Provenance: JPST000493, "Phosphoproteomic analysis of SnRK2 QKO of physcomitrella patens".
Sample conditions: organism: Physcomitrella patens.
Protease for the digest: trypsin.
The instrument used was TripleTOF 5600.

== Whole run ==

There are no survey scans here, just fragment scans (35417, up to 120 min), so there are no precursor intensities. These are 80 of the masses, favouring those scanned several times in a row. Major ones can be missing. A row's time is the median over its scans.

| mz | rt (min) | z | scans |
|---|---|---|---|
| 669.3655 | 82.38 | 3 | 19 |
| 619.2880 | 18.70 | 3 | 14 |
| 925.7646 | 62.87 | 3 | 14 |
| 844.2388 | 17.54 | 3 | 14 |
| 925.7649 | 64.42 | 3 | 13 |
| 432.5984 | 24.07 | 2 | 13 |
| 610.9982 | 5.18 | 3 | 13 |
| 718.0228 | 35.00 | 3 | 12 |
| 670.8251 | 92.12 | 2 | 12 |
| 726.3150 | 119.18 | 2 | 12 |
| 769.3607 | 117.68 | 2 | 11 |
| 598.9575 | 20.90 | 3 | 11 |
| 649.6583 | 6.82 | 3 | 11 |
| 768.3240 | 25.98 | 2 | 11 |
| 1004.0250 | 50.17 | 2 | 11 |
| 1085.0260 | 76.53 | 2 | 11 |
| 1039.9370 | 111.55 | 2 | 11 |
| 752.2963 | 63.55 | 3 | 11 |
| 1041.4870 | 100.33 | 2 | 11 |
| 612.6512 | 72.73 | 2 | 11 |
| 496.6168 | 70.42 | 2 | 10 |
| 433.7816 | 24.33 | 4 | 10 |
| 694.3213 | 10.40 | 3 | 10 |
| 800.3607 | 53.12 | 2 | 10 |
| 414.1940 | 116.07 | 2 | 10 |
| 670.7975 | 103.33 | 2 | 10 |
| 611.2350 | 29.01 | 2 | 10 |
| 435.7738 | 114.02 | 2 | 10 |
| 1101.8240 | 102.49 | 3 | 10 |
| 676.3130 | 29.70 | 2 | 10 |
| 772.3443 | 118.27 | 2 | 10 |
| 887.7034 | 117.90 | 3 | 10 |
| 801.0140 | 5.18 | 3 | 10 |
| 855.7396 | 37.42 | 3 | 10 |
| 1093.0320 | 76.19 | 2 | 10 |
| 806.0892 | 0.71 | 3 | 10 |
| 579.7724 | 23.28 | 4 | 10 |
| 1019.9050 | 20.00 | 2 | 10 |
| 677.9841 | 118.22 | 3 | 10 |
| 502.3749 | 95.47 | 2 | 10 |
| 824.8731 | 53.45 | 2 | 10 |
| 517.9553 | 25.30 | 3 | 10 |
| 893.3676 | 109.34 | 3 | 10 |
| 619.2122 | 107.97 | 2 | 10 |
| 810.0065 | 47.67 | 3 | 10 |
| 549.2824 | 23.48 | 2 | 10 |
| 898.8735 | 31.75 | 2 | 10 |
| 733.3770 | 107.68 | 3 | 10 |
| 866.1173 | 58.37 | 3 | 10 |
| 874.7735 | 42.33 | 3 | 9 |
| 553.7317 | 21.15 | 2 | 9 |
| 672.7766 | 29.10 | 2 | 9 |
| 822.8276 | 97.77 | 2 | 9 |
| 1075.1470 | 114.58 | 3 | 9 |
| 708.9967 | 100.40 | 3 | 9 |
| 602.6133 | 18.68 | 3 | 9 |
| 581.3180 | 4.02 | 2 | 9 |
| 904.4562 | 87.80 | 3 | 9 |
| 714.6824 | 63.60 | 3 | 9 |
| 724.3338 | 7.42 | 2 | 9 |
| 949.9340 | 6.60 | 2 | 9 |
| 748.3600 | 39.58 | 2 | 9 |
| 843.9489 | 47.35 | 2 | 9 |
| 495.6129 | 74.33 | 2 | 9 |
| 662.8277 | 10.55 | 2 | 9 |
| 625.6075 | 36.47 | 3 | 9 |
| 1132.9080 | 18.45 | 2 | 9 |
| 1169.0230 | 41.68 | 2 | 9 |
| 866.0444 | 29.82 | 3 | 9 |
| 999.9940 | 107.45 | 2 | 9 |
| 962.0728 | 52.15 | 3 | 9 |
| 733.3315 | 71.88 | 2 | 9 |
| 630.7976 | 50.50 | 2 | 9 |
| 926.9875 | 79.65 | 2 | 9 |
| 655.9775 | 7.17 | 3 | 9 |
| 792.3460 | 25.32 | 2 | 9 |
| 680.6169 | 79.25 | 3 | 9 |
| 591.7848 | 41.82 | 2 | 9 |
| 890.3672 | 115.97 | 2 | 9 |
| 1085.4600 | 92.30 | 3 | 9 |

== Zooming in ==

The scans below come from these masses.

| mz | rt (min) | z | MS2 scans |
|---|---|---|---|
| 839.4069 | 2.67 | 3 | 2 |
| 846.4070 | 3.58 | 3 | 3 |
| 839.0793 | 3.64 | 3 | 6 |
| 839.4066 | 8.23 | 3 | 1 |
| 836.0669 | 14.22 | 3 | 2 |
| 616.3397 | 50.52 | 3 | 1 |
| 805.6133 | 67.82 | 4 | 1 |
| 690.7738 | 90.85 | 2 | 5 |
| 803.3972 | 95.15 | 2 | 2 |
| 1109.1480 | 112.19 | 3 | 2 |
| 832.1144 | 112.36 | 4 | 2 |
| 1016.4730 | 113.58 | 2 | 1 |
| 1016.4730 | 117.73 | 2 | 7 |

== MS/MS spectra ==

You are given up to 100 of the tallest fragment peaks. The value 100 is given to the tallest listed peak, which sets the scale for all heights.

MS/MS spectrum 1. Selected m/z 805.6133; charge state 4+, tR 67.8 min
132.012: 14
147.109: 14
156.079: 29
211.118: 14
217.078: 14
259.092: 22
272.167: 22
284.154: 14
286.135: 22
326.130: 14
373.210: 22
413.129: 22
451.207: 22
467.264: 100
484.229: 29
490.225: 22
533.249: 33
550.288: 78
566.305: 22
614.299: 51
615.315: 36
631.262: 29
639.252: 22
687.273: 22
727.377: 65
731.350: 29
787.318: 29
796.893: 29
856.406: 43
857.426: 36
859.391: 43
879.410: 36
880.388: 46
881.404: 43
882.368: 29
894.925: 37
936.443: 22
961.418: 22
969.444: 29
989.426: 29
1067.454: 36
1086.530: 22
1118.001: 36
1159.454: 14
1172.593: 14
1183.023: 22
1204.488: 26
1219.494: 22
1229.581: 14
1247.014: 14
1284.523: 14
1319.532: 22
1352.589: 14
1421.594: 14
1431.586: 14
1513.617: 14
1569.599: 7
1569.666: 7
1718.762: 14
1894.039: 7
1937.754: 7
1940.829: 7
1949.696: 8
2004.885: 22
Proposed peptide: KPEEIGAGDQGHMFGYATDETEELM(+15.99)PLTH, highly likely
Annotated peaks: y1 156.079 | y4 467.264 | y5 614.299 | y6 727.377 | y9 1086.530 | y21²⁺ 1219.494 | b16²⁺ 859.391 | b19 2004.885 | b20²⁺ 1067.454 | b21²⁺ 1118.001 | b23²⁺ 1247.014 | y8-H2O²⁺ 484.229 | b9-H2O 879.410 | b9-NH3 880.388 | b11-NH3²⁺ 533.249 | int GHM 326.130

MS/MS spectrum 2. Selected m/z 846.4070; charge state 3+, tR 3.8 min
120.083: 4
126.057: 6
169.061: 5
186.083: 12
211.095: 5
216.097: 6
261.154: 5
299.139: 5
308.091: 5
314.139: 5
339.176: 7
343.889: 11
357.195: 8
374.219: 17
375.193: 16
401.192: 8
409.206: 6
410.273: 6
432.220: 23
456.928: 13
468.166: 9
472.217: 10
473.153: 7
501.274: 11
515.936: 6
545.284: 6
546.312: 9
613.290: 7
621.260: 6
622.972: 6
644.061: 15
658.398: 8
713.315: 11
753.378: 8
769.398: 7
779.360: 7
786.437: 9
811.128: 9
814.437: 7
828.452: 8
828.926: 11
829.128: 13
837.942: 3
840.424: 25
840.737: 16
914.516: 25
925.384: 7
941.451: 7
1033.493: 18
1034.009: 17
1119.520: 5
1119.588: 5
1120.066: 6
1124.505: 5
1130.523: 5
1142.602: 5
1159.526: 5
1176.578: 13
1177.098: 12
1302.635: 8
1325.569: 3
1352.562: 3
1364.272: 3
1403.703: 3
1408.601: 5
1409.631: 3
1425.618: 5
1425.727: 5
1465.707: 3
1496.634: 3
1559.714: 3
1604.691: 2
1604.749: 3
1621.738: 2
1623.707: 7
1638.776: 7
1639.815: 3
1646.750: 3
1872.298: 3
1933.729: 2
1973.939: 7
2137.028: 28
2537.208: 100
Proposed peptide: GQNTAGQEINVTC(+57.02)EVQQLLGNNK with a sodium ion in place of a proton (+21.982 Da) (unlocalised), highly likely
Annotated peaks: y2 261.154 | y3 375.193 | y4 432.220 | y6 658.398 | y7 786.437 | y8 914.516 | y10 1142.602 | y11 1302.635 | y12 1403.703 | y18²⁺ 1033.493 | y19 2137.028 | y21²⁺ 1176.578 | b5 472.217 | b15 1623.707 | b2-NH3 169.061 | prec-NH3³⁺ 840.737 | prec 2537.208

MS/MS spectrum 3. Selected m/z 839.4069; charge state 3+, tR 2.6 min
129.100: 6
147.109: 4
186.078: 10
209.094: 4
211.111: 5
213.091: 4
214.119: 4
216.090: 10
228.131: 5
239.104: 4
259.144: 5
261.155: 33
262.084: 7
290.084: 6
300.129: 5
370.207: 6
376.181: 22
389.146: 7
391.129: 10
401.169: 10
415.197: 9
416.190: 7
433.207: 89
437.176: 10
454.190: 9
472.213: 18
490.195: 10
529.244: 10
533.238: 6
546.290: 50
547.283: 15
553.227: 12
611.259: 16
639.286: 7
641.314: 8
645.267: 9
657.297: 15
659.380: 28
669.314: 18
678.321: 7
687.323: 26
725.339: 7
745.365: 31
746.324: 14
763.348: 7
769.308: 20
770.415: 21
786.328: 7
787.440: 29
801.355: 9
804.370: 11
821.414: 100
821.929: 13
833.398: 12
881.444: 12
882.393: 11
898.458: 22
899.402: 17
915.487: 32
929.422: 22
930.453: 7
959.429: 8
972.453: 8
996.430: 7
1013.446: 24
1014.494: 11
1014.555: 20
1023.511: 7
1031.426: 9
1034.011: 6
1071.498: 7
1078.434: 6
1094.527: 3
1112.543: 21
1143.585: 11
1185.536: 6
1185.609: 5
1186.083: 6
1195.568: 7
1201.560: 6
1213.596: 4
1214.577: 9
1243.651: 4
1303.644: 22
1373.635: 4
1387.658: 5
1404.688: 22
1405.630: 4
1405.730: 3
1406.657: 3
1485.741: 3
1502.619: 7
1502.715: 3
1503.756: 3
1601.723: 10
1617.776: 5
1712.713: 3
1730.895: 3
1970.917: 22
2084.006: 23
Proposed peptide: GQNTAGQEINVTC(+57.02)EVQQLLGN(+0.98)NK, highly likely
Annotated peaks: y2 261.155 | y3 376.181 | y4 433.207 | y5 546.290 | y6 659.380 | y7 787.440 | y8 915.487 | y9 1014.555 | y10 1143.585 | y11 1303.644 | y12 1404.688 | y13 1503.756 | y14 1617.776 | y15 1730.895 | y16²⁺ 930.453 | b3 300.129 | b5 472.213 | b6 529.244 | b7 657.297 | b8 786.328 | b10 1013.446 | b11 1112.543 | b12 1213.596 | b13 1373.635 | b15 1601.723 | b18 1970.917 | b19 2084.006 | y4-H2O 415.197 | y7-NH3 770.415 | y8-NH3 898.458 | y12-NH3 1387.658 | y13-H2O 1485.741 | y18-NH3²⁺ 1014.494 | b7-H2O 639.286 | b8-NH3 769.308 | b9-NH3 882.393 | b10-NH3 996.430 | b11-H2O 1094.527 | b12-H2O 1195.568 | prec-H2O³⁺ 833.398 | int NV 214.119 | int TC(+57.02) 262.084 | int QQL 370.207 | int C(+57.02)EV 389.146 | int TC(+57.02)E 391.129 | int VTC(+57.02)E 490.195

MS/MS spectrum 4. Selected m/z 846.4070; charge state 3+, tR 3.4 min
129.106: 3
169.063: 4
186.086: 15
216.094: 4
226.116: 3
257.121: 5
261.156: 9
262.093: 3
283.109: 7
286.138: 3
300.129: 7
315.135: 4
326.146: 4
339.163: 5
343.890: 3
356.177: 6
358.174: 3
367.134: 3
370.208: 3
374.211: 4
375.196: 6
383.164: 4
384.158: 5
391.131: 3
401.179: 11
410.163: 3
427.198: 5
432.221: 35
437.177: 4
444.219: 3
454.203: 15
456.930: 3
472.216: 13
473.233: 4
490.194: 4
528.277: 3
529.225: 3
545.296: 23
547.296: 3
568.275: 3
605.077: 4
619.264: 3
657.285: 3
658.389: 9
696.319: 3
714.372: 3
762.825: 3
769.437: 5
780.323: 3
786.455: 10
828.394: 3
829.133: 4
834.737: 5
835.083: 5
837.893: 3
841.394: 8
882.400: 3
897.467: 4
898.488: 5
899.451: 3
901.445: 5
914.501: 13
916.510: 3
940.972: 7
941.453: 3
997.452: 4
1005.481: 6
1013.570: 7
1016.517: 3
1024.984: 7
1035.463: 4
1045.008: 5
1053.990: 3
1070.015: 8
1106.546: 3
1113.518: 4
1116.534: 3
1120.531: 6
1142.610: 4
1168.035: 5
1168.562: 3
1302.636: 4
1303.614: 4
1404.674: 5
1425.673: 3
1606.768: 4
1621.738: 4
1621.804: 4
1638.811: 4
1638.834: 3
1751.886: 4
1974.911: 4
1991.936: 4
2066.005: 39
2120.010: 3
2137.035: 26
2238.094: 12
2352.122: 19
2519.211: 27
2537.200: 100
Same neutral mass and time as scan 2, whose y3, y4, y6, y7, y8, y10, y11 and y19 are here too. So it is probably the same peptide, although on its own this scan gives no match.
Proposed peptide: no peptide assigned

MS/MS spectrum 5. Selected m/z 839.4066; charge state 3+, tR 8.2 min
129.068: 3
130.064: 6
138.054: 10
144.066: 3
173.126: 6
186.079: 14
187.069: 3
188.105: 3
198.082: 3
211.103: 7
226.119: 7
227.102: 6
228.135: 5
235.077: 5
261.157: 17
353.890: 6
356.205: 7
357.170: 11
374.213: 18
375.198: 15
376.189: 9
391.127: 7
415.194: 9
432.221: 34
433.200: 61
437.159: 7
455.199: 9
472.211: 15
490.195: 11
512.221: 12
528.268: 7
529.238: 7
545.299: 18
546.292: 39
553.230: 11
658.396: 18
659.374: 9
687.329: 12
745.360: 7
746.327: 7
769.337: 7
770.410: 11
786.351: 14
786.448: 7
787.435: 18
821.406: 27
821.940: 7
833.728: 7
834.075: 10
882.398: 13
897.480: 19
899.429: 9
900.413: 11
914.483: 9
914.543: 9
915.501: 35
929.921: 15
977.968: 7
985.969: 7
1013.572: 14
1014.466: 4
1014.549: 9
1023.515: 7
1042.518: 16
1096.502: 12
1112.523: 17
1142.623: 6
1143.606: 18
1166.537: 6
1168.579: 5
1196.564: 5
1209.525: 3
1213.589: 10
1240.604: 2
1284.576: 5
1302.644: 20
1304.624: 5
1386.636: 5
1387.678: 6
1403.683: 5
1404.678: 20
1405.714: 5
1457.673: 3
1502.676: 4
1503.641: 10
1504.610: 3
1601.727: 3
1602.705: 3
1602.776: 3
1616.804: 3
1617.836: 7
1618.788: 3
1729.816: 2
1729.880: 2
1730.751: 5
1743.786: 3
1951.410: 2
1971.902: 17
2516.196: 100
Same precursor as scan 3, but 6 min later. Recurring here: scan 3's y4, y5, y6, y7, y8, y9, y10 and y12.
Proposed peptide: GQNTAGQEINVTC(+57.02)EVQQLLGN(+0.98)NK, more likely than not; alternatively GQNTAGQEINVTC(+57.02)EVQQ(+0.98)LLGNNK, less likely
Annotated peaks (best match): y2 261.157 | y3 376.189 | y4 433.200 | y5 546.292 | y6 659.374 | y7 787.435 | y8 915.501 | y9 1014.549 | y10 1143.606 | y12 1404.678 | b5 472.211 | b6 529.238 | b8 786.351 | b9 899.429 | b11 1112.523 | b12 1213.589 | b14 1502.676 | b15 1601.727 | b16 1729.816 | y4-H2O 415.194 | y7-NH3 770.410 | y12-NH3 1387.678 | y17-NH3²⁺ 985.969 | b5-NH3 455.199 | b6-NH3 512.221 | b9-NH3 882.398 | b12-NH3 1196.564 | prec-NH3³⁺ 833.728 | int TC(+57.02)E 391.127

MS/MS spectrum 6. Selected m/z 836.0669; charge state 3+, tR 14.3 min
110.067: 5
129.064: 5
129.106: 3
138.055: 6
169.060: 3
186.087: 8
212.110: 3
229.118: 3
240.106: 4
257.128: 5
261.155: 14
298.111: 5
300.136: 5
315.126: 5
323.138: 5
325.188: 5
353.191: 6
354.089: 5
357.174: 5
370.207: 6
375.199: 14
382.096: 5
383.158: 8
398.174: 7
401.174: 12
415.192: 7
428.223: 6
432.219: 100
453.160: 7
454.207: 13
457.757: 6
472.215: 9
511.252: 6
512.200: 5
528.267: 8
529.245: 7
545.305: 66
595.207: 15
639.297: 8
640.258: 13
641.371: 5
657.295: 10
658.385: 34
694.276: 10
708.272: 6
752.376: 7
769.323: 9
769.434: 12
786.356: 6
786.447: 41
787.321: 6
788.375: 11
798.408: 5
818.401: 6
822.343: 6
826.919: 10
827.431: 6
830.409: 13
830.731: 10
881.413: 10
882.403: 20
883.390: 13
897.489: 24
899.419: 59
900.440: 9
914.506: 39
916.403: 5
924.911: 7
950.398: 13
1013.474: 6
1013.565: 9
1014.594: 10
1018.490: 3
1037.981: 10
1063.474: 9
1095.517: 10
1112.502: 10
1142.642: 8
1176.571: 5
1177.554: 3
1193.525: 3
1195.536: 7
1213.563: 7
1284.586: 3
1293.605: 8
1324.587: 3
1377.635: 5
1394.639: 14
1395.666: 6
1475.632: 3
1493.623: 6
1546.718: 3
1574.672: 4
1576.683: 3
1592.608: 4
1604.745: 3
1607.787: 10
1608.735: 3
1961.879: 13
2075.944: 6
Against scan 3, the neutral mass is about 10.02 Da lighter. Shared peaks include scan 3's b5, b6, b7 and y2. Moved by the same mass: scan 3's y11 to 1293.605, y12 to 1394.639, y14 to 1607.787.
Proposed peptide: GQNTAGQEINVTC(+47.98)EVQQLLGNNK, highly likely
Annotated peaks: y2 261.155 | y3 375.199 | y4 432.219 | y5 545.305 | y6 658.385 | y7 786.447 | y8 914.506 | y8²⁺ 457.757 | y9 1013.565 | y11 1293.605 | y12 1394.639 | y14 1607.787 | b2 186.087 | b4 401.174 | b5 472.215 | b6 529.245 | b7 657.295 | b9 899.419 | b10 1013.474 | b12 1213.563 | b14 1493.623 | b18 1961.879 | y4-NH3 415.192 | y6-NH3 641.371 | y7-NH3 769.434 | y8-NH3 897.489 | y12-NH3 1377.635 | b2-NH3 169.060 | b5-H2O 454.207 | b6-NH3 512.200 | b7-H2O 639.297 | b7-NH3 640.258 | b8-NH3 769.323 | b9-H2O 881.413 | b9-NH3 882.403 | b11-NH3 1095.517 | b14-H2O 1475.632 | b15-H2O 1574.672 | int EV 229.118 | int EIN 357.174 | int QQL 370.207

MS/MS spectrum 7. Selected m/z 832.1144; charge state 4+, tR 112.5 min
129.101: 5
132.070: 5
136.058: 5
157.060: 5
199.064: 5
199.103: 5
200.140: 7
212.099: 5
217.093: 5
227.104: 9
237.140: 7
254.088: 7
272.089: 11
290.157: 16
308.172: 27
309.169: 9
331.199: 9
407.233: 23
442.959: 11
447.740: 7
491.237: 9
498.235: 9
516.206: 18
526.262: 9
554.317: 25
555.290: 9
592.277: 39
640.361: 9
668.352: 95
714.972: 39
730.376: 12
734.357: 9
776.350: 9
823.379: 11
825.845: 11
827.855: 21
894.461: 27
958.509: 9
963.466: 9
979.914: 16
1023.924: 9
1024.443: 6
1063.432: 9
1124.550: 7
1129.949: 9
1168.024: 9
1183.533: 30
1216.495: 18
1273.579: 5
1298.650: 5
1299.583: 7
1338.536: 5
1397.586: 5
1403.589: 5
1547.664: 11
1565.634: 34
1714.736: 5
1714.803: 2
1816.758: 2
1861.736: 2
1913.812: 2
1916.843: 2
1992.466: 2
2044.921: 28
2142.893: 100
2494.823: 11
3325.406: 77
Proposed peptide: AVHVFNPESSDPSSSNQQNEDEVSSRS(+79.97)PSK, about even; alternatively AVHVFNPESSDPSSSNQQNEDEVS(+79.97)SRSPSK, less likely; alternatively AVHVFNPESSDPSSSNQQNEDEVSS(+79.97)RSPSK, less likely
Annotated peaks (best match): y3 331.199 | y17²⁺ 979.914 | y19 2142.893 | y19³⁺ 714.972 | y22²⁺ 1216.495 | b3 308.172 | b4 407.233 | b5 554.317 | b6 668.352 | b8 894.461 | b9²⁺ 491.237 | b11 1183.533 | b11²⁺ 592.277 | y1-H2O 129.101 | y7-H3PO4 730.376 | y9-H3PO4 958.509 | y19-H3PO4 2044.921 | y19-NH3²⁺ 1063.432 | b3-H2O 290.157 | b9-H2O 963.466 | a6 640.361 | prec-NH3⁴⁺ 827.855 | int PE 227.104

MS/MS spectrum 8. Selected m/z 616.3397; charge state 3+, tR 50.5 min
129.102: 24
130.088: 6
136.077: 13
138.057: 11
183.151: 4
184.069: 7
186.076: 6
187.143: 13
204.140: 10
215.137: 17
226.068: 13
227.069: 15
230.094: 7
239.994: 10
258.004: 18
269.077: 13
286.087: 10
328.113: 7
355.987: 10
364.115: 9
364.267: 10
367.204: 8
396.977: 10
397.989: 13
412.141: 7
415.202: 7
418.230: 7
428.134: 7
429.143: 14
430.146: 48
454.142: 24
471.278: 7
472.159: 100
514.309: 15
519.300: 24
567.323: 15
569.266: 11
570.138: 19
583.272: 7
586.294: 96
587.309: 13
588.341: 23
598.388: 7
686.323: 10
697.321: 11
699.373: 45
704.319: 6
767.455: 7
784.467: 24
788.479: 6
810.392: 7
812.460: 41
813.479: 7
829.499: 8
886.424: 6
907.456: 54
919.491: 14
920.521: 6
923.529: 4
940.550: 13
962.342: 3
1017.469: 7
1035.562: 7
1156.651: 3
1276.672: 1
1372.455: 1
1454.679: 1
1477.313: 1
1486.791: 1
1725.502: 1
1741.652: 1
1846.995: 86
Proposed peptide: RSGLGDILKPLNSEYGK, almost certain
Annotated peaks: y3 367.204 | y5 583.272 | y6 697.321 | y7 810.392 | y8 907.456 | y9 1035.562 | b6 586.294 | b7 699.373 | b8 812.460 | b9 940.550 | b10²⁺ 519.300 | y1-H2O 129.102 | y1-NH3 130.088 | b6-NH3 569.266 | b9-NH3 923.529 | a8 784.467 | prec 1846.995 | Y immonium 136.077

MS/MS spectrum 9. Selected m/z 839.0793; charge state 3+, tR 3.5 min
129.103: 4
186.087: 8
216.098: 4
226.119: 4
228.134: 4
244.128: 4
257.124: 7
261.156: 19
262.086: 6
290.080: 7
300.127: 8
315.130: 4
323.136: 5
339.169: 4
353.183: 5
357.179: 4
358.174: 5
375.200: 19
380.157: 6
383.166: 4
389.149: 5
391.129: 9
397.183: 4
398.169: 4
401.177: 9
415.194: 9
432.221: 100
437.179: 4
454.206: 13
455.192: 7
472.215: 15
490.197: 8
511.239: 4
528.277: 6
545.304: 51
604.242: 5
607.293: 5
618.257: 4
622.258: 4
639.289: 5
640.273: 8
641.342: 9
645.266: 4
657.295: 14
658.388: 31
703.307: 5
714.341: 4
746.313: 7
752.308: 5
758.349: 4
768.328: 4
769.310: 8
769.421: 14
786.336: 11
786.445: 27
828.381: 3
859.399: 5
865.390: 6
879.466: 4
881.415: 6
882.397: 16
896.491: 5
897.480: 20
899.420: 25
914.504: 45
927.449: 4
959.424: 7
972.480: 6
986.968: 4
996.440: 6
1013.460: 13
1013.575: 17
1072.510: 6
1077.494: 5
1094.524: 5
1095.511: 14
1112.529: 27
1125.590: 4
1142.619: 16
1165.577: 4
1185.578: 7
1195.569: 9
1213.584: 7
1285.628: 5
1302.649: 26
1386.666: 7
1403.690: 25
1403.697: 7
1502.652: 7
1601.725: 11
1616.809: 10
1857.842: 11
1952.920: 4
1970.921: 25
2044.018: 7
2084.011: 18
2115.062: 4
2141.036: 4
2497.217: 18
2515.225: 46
Against scan 3, this peptide measures about 0.98 Da lighter. The peaks in common include scan 3's b8, b10, b11, b12, b15, b18, b19 and y2. Shifted by that mass: scan 3's y3 to 375.200, y4 to 432.221, y5 to 545.304, y6 to 658.388, y7 to 786.445.
Proposed peptide: GQNTAGQEINVTC(+57.02)EVQQLLGNNK, almost certain
Annotated peaks: y2 261.156 | y3 375.200 | y4 432.221 | y5 545.304 | y6 658.388 | y7 786.445 | y8 914.504 | y9 1013.575 | y10 1142.619 | y11 1302.649 | y12 1403.697 | y14 1616.809 | y18 2044.018 | y19 2115.062 | y21²⁺ 1165.577 | b2 186.087 | b3 300.127 | b4 401.177 | b5 472.215 | b7 657.295 | b8 786.336 | b9 899.420 | b10 1013.460 | b11 1112.529 | b12 1213.584 | b14 1502.652 | b15 1601.725 | b17 1857.842 | b18 1970.921 | b19 2084.011 | b20 2141.036 | y1-H2O 129.103 | y2-NH3 244.128 | y3-NH3 358.174 | y4-NH3 415.194 | y5-NH3 528.277 | y7-NH3 769.421 | y8-NH3 897.480 | y10-NH3 1125.590 | y11-NH3 1285.628 | y12-NH3 1386.666 | b4-H2O 383.166 | b5-H2O 454.206 | b5-NH3 455.192 | b7-H2O 639.289 | b7-NH3 640.273 | b8-H2O 768.328 | b8-NH3 769.310 | b9-H2O 881.415 | b9-NH3 882.397 | b10-NH3 996.440 | b11-H2O 1094.524 | b11-NH3 1095.511 | b12-H2O 1195.569 | b18-H2O 1952.920 | prec 2515.225 | int NT 216.098 | int IN 228.134 | int QQ 257.124 | int TC(+57.02) 262.086 | int C(+57.02)E 290.080 | int GQE 315.130 | int EIN-H2O 339.169 | int EIN 357.179 | int C(+57.02)EV 389.149 | int TC(+57.02)E 391.129 | int VTC(+57.02)E 490.197

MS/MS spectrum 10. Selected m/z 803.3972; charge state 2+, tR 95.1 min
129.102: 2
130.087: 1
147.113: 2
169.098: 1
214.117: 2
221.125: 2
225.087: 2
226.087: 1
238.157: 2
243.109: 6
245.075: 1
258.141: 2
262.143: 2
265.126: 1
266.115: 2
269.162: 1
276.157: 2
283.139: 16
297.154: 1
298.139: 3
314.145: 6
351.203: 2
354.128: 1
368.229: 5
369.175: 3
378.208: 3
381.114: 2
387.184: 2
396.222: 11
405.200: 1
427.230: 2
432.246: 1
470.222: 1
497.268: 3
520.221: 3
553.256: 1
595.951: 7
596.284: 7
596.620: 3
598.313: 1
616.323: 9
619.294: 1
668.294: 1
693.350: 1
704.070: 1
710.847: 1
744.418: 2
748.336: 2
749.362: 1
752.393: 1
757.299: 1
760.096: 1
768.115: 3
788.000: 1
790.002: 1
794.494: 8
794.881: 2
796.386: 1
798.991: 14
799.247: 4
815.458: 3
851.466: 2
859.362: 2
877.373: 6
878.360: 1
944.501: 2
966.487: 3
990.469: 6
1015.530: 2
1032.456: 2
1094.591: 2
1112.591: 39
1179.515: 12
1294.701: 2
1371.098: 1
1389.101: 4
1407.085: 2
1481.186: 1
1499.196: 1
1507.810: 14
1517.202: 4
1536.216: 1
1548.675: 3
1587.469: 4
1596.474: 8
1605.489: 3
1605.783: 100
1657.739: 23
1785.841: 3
Proposed peptide: VNS(+79.97)IPAEAKPSAVDK, almost certain
Annotated peaks: y1 147.113 | y2 262.143 | y4 432.246 | y6 616.323 | y7 744.418 | y8 815.458 | y9 944.501 | y10 1015.530 | y11 1112.591 | b2 214.117 | b3 381.114 | b9 990.469 | y1-H2O 129.102 | y1-NH3 130.087 | y6-H2O 598.313 | y11-H2O 1094.591 | y13-H3PO4 1294.701 | b3-H3PO4 283.139 | b4-H3PO4 396.222 | b7-H3PO4 693.350 | prec-NH3²⁺ 794.881 | prec 1605.783 | int SAV 258.141 | int PAE 298.139 | int PAEA 369.175 | int PSAVD 470.222 | int PAEAK 497.268

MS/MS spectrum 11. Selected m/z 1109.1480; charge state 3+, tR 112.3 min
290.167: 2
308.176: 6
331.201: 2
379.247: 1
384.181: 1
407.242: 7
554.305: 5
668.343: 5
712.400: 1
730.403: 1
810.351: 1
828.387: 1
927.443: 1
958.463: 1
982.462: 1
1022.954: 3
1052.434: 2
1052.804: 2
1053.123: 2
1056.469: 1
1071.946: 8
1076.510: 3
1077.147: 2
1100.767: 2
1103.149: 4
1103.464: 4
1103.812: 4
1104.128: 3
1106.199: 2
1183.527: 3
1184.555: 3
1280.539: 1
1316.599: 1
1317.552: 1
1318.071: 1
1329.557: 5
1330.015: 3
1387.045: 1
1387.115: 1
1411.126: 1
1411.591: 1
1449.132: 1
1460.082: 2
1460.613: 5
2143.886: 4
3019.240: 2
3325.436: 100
Proposed peptide: AVHVFNPESSDPSSSNQQNEDEVSSRS(+79.97)PSK, more likely than not; alternatively AVHVFNPESSDPSSSNQQNEDEVSS(+79.97)RSPSK, less likely; alternatively AVHVFNPESSDPSSSNQQNEDEVS(+79.97)SRSPSK, less likely
Annotated peaks (best match): y3 331.201 | y8 927.443 | y9 1056.469 | y19²⁺ 1071.946 | y24²⁺ 1329.557 | y26²⁺ 1460.082 | b3 308.176 | b4 407.242 | b5 554.305 | b6 668.343 | b11 1183.527 | y7-H2O 810.351 | y12-H3PO4 1316.599 | y19-H3PO4²⁺ 1022.954 | y24-H3PO4²⁺ 1280.539 | y26-H3PO4²⁺ 1411.126 | b3-H2O 290.167 | b27-H3PO4²⁺ 1449.132 | a4 379.247 | prec-H2O³⁺ 1103.149 | prec-NH3³⁺ 1103.464

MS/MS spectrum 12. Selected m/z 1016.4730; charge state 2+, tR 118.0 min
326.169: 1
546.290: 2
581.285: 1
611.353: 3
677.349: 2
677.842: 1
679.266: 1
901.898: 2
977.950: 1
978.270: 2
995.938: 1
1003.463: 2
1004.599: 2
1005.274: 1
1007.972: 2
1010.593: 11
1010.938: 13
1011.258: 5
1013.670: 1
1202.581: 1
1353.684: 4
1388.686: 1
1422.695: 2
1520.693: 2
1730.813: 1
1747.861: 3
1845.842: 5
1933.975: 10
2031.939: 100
Proposed peptide: SVPLDS(+79.97)PPRPSSADVNGEK, highly likely
Annotated peaks: y5 546.290 | y10 1003.463 | y13 1353.684 | y13²⁺ 677.349 | y14 1520.693 | y17 1845.842 | b6 679.266 | y14-H3PO4 1422.695 | y17-H3PO4 1747.861 | b6-H3PO4 581.285 | b14-H3PO4 1388.686 | prec-NH3²⁺ 1007.972 | prec 2031.939

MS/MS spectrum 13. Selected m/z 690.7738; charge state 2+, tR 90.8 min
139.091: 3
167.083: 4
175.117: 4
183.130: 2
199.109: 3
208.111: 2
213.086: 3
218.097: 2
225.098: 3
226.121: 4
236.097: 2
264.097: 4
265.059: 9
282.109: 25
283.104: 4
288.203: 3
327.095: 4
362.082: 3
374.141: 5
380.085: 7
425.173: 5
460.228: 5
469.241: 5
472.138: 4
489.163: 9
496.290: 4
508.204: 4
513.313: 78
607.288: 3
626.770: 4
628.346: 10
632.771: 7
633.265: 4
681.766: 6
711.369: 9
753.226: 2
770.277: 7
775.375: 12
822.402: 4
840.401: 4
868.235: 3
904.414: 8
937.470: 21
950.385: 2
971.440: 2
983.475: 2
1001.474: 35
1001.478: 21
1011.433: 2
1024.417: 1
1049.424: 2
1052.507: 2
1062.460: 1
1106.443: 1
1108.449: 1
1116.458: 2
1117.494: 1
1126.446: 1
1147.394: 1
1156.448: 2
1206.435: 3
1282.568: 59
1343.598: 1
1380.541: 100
Proposed peptide: S(+79.97)PDPEM(+15.99)DPQLR, highly likely
Annotated peaks: y1 175.117 | y2 288.203 | y4 513.313 | y5 628.346 | y6 775.375 | y7 904.414 | y8 1001.474 | y10²⁺ 607.288 | b2 265.059 | b3 380.085 | b6 753.226 | b7 868.235 | b10 1206.435 | y4-NH3 496.290 | y8-CH4SO 937.470 | y8-H2O 983.475 | y9-CH4SO 1052.507 | b2-H3PO4 167.083 | b3-H3PO4 282.109 | b3-H2O 362.082 | b5-H3PO4 508.204 | b7-H3PO4 770.277 | b10-H3PO4 1108.449 | prec-H2O²⁺ 681.766 | prec 1380.541 | int PD 213.086 | int PQ 226.121 | int DPEM(+15.99) 489.163

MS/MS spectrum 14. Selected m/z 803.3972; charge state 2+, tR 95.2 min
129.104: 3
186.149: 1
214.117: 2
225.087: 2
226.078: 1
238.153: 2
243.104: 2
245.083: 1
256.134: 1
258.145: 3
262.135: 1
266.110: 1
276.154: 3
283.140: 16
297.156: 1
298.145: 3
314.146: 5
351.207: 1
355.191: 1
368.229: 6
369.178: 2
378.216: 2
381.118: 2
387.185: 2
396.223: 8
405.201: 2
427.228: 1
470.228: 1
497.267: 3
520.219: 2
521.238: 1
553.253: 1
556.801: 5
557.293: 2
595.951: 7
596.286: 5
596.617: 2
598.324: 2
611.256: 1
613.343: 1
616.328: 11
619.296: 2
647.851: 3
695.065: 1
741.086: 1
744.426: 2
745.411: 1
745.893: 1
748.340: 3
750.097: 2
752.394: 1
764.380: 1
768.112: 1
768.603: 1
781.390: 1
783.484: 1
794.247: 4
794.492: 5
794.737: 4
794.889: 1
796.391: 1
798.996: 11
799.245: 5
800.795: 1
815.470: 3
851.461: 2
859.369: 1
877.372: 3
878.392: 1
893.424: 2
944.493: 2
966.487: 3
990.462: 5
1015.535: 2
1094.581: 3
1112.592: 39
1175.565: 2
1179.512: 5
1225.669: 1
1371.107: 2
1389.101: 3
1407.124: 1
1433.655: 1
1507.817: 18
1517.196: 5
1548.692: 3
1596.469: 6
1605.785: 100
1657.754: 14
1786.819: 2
Same precursor as scan 10 and at about the same time. The peaks in common include scan 10's b3, b9, y6, y7, y8, y9, y10 and y11.
Proposed peptide: VNS(+79.97)IPAEAKPSAVDK, almost certain
Annotated peaks: y2 262.135 | y6 616.328 | y7 744.426 | y8 815.470 | y9 944.493 | y10 1015.535 | y11 1112.592 | y11²⁺ 556.801 | y12 1225.669 | y12²⁺ 613.343 | b2 214.117 | b3 381.118 | b9 990.462 | y1-H2O 129.104 | y6-H2O 598.324 | y11-H2O 1094.581 | y13-H3PO4²⁺ 647.851 | b3-H3PO4 283.140 | b4-H3PO4 396.223 | b8-H3PO4 764.380 | prec-NH3²⁺ 794.889 | prec 1605.785 | int SAV 258.145 | int PAEA 369.178 | int PAEAK 497.267

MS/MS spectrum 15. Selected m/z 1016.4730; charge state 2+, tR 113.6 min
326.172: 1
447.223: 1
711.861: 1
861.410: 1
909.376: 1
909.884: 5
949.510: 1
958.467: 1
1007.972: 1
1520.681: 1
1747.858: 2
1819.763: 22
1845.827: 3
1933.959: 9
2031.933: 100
Proposed peptide: SVPLDSPPRPS(+79.97)SADVNGEK, less likely; alternatively SVPLDSPPRPSS(+79.97)ADVNGEK, less likely
Annotated peaks (best match): y4 447.223 | y14 1520.681 | y17 1845.827 | b9 949.510 | y14-H3PO4²⁺ 711.861 | y17-H3PO4 1747.858 | prec-NH3²⁺ 1007.972 | prec 2031.933

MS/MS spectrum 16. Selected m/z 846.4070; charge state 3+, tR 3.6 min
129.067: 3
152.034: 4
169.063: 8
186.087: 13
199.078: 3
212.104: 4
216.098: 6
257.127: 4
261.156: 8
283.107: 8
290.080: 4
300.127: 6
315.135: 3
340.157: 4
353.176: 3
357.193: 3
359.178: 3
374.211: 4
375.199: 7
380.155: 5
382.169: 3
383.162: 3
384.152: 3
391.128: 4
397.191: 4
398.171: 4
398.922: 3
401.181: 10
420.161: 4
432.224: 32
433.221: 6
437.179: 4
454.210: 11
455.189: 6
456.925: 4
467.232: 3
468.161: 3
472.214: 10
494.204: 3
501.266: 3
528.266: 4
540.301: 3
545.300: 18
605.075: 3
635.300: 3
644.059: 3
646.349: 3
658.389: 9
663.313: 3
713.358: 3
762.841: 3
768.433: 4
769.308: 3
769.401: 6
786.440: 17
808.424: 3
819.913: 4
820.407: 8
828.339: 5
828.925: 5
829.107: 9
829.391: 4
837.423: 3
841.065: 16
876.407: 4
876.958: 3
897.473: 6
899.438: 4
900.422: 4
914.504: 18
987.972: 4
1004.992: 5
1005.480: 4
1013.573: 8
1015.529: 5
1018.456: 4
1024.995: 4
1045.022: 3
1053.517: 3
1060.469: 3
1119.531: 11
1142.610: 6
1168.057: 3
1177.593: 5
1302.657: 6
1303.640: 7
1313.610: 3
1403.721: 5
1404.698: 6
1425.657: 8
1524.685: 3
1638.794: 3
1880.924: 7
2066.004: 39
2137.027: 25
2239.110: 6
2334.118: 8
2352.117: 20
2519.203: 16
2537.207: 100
Proposed peptide: unassigned

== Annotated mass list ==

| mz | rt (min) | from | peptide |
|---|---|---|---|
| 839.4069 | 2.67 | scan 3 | GQNTAGQEINVTC(+57.02)EVQQLLGN(+0.98)NK |
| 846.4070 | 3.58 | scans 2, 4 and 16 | GQNTAGQEINVTC(+57.02)EVQQLLGNNK, carrying a sodium ion in place of a proton (+21.982 Da) at an undetermined site |
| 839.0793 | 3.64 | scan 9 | GQNTAGQEINVTC(+57.02)EVQQLLGNNK |
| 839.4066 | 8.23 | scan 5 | GQNTAGQEINVTC(+57.02)EVQQLLGN(+0.98)NK (uncertain) |
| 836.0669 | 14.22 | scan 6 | GQNTAGQEINVTC(+47.98)EVQQLLGNNK |
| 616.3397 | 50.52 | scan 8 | RSGLGDILKPLNSEYGK |
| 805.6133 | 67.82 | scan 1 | KPEEIGAGDQGHMFGYATDETEELM(+15.99)PLTH |
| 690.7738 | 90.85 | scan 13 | S(+79.97)PDPEM(+15.99)DPQLR |
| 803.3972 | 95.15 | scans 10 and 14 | VNS(+79.97)IPAEAKPSAVDK |
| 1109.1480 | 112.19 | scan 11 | AVHVFNPESSDPSSSNQQNEDEVSSRS(+79.97)PSK (site uncertain) |
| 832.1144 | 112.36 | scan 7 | AVHVFNPESSDPSSSNQQNEDEVSSRS(+79.97)PSK (site uncertain) |
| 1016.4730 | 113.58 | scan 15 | SVPLDSPPRPS(+79.97)SADVNGEK (only a guess) |
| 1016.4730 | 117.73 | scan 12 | SVPLDS(+79.97)PPRPSSADVNGEK |